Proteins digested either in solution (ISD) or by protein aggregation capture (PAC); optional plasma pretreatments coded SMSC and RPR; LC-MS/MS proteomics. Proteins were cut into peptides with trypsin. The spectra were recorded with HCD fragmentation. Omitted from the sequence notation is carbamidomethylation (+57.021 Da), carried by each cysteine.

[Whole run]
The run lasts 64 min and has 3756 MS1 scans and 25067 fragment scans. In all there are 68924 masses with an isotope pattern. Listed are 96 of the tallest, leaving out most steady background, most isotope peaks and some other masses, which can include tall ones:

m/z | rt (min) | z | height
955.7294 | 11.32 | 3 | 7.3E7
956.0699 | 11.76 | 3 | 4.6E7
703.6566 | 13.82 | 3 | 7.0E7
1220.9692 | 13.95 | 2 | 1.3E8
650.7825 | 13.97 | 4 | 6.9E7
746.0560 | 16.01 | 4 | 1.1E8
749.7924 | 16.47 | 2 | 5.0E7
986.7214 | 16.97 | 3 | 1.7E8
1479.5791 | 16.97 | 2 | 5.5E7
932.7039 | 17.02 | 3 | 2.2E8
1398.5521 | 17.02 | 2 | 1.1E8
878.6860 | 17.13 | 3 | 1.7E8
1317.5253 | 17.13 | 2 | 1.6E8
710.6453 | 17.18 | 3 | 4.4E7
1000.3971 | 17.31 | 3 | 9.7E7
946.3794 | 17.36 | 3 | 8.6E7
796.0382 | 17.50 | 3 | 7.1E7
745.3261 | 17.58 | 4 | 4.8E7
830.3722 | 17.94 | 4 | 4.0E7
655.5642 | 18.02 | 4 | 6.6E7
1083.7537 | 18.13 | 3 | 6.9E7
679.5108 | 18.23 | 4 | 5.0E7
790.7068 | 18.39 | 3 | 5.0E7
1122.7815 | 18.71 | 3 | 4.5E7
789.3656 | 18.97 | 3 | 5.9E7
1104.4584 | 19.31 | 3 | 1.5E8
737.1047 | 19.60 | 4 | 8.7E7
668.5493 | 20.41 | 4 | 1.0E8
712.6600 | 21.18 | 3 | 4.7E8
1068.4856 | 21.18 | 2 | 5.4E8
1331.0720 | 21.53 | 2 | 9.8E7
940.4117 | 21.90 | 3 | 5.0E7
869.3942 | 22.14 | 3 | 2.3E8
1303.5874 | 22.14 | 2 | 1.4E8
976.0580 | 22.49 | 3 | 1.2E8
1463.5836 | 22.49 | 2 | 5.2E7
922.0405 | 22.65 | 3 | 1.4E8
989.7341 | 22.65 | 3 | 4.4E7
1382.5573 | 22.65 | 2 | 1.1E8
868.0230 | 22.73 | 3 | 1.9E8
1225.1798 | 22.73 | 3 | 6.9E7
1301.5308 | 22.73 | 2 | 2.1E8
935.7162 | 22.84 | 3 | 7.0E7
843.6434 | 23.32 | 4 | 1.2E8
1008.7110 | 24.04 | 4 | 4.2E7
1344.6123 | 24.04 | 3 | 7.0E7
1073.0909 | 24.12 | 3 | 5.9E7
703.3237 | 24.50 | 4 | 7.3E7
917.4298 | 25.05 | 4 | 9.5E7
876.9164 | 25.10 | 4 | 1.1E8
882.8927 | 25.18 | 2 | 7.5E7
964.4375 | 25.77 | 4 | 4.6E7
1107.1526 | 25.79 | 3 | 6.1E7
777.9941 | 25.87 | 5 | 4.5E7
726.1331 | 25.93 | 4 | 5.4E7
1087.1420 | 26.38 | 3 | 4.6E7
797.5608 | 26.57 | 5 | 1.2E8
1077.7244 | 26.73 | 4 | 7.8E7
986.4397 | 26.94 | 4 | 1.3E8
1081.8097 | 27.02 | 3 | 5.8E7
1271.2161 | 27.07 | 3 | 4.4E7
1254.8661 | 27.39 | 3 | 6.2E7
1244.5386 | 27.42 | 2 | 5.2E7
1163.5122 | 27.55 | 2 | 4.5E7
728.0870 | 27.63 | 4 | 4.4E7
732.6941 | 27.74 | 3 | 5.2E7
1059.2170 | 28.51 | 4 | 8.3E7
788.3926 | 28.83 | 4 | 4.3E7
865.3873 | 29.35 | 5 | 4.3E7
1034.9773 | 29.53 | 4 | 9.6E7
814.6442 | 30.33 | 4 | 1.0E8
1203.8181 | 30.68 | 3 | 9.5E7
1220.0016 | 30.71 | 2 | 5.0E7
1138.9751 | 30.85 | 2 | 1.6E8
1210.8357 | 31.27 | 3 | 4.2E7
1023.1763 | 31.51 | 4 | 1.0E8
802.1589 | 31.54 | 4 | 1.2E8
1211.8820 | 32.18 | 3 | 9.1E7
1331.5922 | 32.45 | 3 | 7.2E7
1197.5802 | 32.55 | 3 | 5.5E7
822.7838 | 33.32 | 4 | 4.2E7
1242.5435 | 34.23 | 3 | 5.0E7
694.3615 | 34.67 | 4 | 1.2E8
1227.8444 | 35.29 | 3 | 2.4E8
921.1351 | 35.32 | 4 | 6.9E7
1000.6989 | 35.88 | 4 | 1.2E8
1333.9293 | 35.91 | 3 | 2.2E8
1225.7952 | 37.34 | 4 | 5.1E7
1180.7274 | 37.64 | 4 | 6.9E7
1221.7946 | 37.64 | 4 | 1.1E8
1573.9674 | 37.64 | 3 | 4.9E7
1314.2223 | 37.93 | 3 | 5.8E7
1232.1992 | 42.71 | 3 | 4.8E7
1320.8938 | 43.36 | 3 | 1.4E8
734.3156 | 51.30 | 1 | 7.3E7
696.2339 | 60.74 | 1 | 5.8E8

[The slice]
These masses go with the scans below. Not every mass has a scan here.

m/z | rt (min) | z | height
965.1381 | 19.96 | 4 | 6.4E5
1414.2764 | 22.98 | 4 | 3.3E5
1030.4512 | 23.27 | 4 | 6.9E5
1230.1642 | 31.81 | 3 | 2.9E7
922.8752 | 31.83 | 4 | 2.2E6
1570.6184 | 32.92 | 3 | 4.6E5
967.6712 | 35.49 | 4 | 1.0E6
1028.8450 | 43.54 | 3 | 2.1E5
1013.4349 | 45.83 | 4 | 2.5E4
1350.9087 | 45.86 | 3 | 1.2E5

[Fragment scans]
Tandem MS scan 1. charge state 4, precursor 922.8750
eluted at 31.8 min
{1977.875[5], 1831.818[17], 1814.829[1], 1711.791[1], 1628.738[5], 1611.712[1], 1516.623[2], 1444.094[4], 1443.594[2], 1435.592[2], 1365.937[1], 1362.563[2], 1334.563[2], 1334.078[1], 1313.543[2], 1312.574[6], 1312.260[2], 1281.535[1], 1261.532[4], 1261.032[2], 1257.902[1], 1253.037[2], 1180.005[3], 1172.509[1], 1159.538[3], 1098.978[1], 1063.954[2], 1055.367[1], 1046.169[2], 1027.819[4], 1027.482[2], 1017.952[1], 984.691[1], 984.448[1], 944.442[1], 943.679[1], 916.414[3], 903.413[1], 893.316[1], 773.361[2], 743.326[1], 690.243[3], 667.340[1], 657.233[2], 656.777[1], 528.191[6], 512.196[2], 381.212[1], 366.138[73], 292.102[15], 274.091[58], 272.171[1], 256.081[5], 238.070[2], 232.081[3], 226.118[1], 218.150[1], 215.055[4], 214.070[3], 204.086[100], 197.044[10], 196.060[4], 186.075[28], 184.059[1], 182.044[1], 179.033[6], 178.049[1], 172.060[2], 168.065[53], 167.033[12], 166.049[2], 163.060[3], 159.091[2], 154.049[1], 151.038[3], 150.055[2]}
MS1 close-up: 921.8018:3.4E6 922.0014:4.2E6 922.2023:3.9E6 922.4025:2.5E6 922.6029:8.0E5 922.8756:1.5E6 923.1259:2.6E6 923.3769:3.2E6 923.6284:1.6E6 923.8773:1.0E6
Candidate peptides:
#1 VDLEDFEN(HexNAc4Hex5Fuc1NeuAc1)NTAYAK | highly likely, 90%
Annotated peaks: 218.150 -> y2+; 381.212 -> y3+; 667.340 -> y6+; 1172.509 -> y10+; 168.065 -> oxonium HexNAc-2H2O; 186.075 -> oxonium HexNAc-H2O; 204.086 -> oxonium HexNAc; 274.091 -> oxonium NeuAc-H2O; 292.102 -> oxonium NeuAc; 366.138 -> oxonium HexHexNAc; 512.196 -> oxonium HexHexNAcFuc; 528.191 -> oxonium Hex2HexNAc; 657.233 -> oxonium HexHexNAcNeuAc; 916.414 -> Y1++; 1017.952 -> Y2++; 1098.978 -> Y3++; 1180.005 -> Y4++; 1261.032 -> Y5++; 1628.738 -> Y0+; 1831.818 -> Y1+; 1977.875 -> Y1+Fuc+; 1261.532 -> Y5++ 13C

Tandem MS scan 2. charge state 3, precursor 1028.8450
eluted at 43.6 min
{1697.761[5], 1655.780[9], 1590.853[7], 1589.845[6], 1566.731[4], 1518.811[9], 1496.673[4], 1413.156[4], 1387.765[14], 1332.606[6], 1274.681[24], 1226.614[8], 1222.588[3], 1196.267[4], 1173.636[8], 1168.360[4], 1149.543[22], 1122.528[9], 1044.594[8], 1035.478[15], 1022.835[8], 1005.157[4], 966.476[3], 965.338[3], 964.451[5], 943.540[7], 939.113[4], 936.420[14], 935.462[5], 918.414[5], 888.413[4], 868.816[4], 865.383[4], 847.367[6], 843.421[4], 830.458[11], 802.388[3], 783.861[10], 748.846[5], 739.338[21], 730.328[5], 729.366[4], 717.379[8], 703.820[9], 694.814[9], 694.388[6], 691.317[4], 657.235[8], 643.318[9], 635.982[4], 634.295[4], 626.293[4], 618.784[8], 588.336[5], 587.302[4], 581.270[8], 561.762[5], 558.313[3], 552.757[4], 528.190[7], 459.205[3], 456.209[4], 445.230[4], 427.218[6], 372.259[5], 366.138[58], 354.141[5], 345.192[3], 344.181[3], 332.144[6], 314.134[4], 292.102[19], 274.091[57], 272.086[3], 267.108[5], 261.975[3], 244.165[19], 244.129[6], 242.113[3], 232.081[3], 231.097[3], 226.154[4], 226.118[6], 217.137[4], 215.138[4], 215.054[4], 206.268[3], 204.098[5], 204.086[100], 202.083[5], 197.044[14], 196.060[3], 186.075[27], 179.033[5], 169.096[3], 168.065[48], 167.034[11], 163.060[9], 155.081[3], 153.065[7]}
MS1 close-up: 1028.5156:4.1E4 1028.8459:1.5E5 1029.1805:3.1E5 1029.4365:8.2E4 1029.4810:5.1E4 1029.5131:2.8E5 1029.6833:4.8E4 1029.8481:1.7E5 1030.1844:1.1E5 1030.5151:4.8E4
Candidate peptides:
#1 APGFGGFGSSAVSGGSTAAMITETIIETDKPK | highly likely, 95%
Annotated peaks: 244.165 -> y2+; 372.259 -> y3+; 588.336 -> y5+; 717.379 -> y6+; 830.458 -> y7+; 943.540 -> y8+; 1044.594 -> y9+; 1173.636 -> y10+; 1274.681 -> y11+; 1387.765 -> y12+; 694.388 -> y12++; 1518.811 -> y13+; 1589.845 -> y14+; 169.096 -> b2+; 226.118 -> b3+; 634.295 -> b7+; 691.317 -> b8+; 865.383 -> b10+; 936.420 -> b11+; 1035.478 -> b12+; 1122.528 -> b13+; 1566.731 -> b19+; 1697.761 -> b20+; 226.154 -> y2-H2O+; 847.367 -> b10-H2O+; 918.414 -> b11-H2O+; 1022.835 -> p-H2O+++; 202.083 -> int SGG; 244.129 -> int VSG; 314.134 -> int TET-H2O; 332.144 -> int TET; 344.181 -> int ITE; 445.230 -> int ITET; 459.205 -> int IETD; 1590.853 -> y14+ 13C

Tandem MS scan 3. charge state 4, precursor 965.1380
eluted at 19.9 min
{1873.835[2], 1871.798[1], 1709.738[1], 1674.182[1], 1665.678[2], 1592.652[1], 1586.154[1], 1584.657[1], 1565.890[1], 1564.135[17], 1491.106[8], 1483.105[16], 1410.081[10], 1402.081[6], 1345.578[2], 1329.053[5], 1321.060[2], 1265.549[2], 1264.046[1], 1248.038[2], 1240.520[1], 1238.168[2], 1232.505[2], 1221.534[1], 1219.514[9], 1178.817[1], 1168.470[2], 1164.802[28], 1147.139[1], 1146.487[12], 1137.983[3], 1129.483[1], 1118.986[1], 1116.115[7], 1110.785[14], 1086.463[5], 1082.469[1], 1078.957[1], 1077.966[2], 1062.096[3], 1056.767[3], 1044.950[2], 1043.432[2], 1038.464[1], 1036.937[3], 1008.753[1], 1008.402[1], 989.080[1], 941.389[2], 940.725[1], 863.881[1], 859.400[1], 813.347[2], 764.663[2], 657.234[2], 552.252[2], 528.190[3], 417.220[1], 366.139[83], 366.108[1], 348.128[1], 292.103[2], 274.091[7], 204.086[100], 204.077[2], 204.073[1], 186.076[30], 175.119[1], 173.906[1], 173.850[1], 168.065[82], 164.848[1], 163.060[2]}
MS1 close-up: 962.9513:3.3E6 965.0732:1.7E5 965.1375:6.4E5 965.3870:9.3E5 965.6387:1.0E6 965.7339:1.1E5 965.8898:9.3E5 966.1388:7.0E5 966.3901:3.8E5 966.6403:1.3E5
Candidate peptides: no confident match

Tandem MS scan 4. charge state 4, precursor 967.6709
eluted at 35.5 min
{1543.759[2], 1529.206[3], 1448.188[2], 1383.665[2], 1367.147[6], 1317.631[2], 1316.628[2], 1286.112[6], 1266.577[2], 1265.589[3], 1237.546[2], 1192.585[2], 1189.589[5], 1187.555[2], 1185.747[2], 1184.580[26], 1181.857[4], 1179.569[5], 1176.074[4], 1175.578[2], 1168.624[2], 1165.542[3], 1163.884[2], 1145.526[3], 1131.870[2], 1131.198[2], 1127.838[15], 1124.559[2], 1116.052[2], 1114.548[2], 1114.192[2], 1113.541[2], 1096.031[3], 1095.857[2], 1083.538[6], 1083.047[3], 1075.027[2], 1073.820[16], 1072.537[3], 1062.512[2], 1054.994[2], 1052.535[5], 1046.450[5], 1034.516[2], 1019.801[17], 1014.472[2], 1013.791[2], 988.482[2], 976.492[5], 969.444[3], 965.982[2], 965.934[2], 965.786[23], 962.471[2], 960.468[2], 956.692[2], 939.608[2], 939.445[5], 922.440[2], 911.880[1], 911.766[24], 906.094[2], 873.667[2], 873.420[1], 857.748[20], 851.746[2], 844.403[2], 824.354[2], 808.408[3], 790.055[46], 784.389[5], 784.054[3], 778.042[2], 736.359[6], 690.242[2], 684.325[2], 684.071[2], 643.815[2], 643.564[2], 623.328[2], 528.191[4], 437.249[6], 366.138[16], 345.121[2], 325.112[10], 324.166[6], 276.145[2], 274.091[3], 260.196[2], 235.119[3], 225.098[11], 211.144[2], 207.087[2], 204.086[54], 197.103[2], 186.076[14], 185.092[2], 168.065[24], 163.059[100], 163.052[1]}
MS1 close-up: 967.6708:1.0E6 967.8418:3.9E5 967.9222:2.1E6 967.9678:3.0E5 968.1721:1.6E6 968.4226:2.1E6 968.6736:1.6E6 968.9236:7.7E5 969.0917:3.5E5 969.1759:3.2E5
Candidate peptides:
#1 HSVLWNAMIHPLCN(HexNAc2Hex8)MTLK | highly likely, 90%
Annotated peaks: 260.196 -> y2+; 976.492 -> y8+; 1113.541 -> y9+; 225.098 -> b2+; 324.166 -> b3+; 437.249 -> b4+; 623.328 -> b5+; 808.408 -> b7+; 939.445 -> b8+; 1052.535 -> b9+; 1189.589 -> b10+; 207.087 -> b2-H2O+; 1034.516 -> b9-H2O+; 197.103 -> a2+; 168.065 -> oxonium HexNAc-2H2O; 186.076 -> oxonium HexNAc-H2O; 204.086 -> oxonium HexNAc; 366.138 -> oxonium HexHexNAc; 528.191 -> oxonium Hex2HexNAc; 643.564 -> Y2++++; 684.071 -> Y3++++; 790.055 -> Y1+++; 857.748 -> Y2+++; 911.766 -> Y3+++; 965.786 -> Y4+++; 1019.801 -> Y5+++; 1083.047 -> Y0++; 1184.580 -> Y1++; 1286.112 -> Y2++; 1367.147 -> Y3++; 1529.206 -> Y5++; 211.144 -> int PL; 235.119 -> int HP; 643.815 -> Y2++++ 13C; 684.325 -> Y3++++ 13C; 1114.548 -> y9+ 13C

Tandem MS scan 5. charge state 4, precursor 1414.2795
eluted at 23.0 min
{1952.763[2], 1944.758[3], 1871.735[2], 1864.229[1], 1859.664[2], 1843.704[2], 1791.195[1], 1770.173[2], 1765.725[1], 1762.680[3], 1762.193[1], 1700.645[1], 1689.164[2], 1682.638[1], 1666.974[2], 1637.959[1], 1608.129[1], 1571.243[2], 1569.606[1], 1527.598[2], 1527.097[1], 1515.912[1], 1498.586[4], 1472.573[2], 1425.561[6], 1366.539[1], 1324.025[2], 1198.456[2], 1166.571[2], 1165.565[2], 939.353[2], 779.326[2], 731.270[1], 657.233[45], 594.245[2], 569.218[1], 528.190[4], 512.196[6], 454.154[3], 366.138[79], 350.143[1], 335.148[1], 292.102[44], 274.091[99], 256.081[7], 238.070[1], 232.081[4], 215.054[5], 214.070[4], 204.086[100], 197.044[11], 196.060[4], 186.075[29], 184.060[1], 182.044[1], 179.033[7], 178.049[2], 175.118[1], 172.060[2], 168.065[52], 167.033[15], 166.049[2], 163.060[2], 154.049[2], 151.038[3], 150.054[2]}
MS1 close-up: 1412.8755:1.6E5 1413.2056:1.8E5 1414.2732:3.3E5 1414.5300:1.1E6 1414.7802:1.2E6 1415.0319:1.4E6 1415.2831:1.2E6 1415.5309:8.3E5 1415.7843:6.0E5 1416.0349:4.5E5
Candidate peptides:
#1 KEN(HexNAc5Hex6Fuc1NeuAc3)SSEICSNNGECVCGQCVCR | highly likely, 90%
Annotated peaks: 175.118 -> y1+; 335.148 -> y2+; 594.245 -> y4+; 779.326 -> y6+; 939.353 -> y7+; 1198.456 -> y9+; 1859.664 -> y15+; 168.065 -> oxonium HexNAc-2H2O; 186.075 -> oxonium HexNAc-H2O; 204.086 -> oxonium HexNAc; 274.091 -> oxonium NeuAc-H2O; 292.102 -> oxonium NeuAc; 366.138 -> oxonium HexHexNAc; 512.196 -> oxonium HexHexNAcFuc; 528.190 -> oxonium Hex2HexNAc; 657.233 -> oxonium HexHexNAcNeuAc; 1324.025 -> Y0++; 1425.561 -> Y1++; 1527.097 -> Y2++; 1608.129 -> Y3++; 1689.164 -> Y4++; 1770.173 -> Y5++; 1527.598 -> Y2++ 13C

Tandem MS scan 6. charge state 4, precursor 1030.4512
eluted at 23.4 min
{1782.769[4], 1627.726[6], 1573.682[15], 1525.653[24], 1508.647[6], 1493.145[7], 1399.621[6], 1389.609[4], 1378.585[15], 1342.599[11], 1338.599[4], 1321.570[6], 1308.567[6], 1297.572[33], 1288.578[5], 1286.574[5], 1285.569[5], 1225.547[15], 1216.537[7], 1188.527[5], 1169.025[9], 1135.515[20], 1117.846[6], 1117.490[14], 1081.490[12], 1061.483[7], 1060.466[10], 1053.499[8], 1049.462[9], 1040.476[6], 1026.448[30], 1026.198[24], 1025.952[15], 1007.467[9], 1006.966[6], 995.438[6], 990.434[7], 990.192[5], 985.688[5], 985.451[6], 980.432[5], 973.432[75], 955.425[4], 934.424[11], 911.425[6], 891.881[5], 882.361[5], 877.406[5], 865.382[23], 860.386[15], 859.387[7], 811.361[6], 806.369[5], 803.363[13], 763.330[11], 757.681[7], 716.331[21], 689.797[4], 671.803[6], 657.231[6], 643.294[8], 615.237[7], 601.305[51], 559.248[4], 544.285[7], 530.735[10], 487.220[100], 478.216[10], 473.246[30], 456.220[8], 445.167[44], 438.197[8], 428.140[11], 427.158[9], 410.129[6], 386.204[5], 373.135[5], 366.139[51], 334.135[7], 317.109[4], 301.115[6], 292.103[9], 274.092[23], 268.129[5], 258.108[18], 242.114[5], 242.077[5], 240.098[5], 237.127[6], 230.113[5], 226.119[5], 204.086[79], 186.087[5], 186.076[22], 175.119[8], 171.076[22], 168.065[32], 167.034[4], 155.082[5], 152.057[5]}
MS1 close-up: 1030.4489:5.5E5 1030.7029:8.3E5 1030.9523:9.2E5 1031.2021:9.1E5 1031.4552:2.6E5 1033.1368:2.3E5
Candidate peptides: none found

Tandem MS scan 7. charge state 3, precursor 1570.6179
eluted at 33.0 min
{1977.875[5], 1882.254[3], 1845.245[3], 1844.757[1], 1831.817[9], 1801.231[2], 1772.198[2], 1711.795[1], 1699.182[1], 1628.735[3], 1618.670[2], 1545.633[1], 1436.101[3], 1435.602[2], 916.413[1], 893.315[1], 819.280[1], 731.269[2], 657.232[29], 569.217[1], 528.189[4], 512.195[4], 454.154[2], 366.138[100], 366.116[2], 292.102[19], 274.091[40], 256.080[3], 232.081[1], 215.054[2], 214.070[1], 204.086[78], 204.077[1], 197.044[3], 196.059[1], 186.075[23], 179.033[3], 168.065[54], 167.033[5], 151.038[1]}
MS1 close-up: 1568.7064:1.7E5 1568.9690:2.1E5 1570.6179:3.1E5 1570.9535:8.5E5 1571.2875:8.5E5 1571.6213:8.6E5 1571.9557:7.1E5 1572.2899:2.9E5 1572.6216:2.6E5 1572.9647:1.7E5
Candidate peptides: no reliable match

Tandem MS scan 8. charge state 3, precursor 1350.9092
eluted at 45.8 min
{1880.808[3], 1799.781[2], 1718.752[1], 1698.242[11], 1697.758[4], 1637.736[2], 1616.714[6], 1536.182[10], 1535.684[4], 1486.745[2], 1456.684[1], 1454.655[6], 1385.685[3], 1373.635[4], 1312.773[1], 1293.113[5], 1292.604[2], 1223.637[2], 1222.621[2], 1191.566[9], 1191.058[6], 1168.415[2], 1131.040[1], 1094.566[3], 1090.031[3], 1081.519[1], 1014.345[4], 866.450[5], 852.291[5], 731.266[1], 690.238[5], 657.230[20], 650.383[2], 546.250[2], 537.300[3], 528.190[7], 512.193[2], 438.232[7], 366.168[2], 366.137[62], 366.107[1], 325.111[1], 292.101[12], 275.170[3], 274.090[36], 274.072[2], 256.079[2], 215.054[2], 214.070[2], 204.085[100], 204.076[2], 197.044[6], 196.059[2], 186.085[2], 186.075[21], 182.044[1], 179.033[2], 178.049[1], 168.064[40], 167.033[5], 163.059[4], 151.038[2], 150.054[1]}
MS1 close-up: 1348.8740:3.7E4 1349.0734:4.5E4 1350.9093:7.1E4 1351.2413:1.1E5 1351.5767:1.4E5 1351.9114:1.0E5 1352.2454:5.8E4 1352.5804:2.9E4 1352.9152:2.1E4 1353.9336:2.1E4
Candidate peptides:
#1 SLTFNETYQDISELVYGAK plus an N-glycan near 1873 Da; its composition is open | highly likely, 90%
Annotated peaks: 275.170 -> y3+; 438.232 -> y4+; 537.300 -> y5+; 650.383 -> y6+; 866.450 -> y8+; 1094.566 -> y10+; 1222.621 -> y11+; 1385.685 -> y12+; 1486.745 -> y13+; 546.250 -> b5-NH3+; 168.064 -> oxonium HexNAc-2H2O; 186.075 -> oxonium HexNAc-H2O; 204.085 -> oxonium HexNAc; 274.090 -> oxonium NeuAc-H2O; 292.101 -> oxonium NeuAc; 366.137 -> oxonium HexHexNAc; 528.190 -> oxonium Hex2HexNAc; 657.230 -> oxonium HexHexNAcNeuAc; 1191.058 -> Y1++; 1292.604 -> Y2++; 1373.635 -> Y3++; 1454.655 -> Y4++; 1535.684 -> Y5++; 1191.566 -> Y1++ 13C; 1293.113 -> Y2++ 13C; 1536.182 -> Y5++ 13C

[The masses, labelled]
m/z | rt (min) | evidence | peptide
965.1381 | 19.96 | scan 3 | no label
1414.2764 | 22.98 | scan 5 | KEN(HexNAc5Hex6Fuc1NeuAc3)SSEICSNNGECVCGQCVCR
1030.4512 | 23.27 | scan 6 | no label
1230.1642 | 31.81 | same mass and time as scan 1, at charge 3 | VDLEDFEN(HexNAc4Hex5Fuc1NeuAc1)NTAYAK
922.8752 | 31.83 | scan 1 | VDLEDFEN(HexNAc4Hex5Fuc1NeuAc1)NTAYAK
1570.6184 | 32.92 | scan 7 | no label
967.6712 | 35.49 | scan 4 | HSVLWNAMIHPLCN(HexNAc2Hex8)MTLK
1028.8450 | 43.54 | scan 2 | APGFGGFGSSAVSGGSTAAMITETIIETDKPK
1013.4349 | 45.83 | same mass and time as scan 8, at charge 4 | SLTFNETYQDISELVYGAK, glycosylated (about 1873 Da of glycan, composition uncertain)
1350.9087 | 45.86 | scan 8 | SLTFNETYQDISELVYGAK carrying about 1873 Da of N-glycan of unsettled composition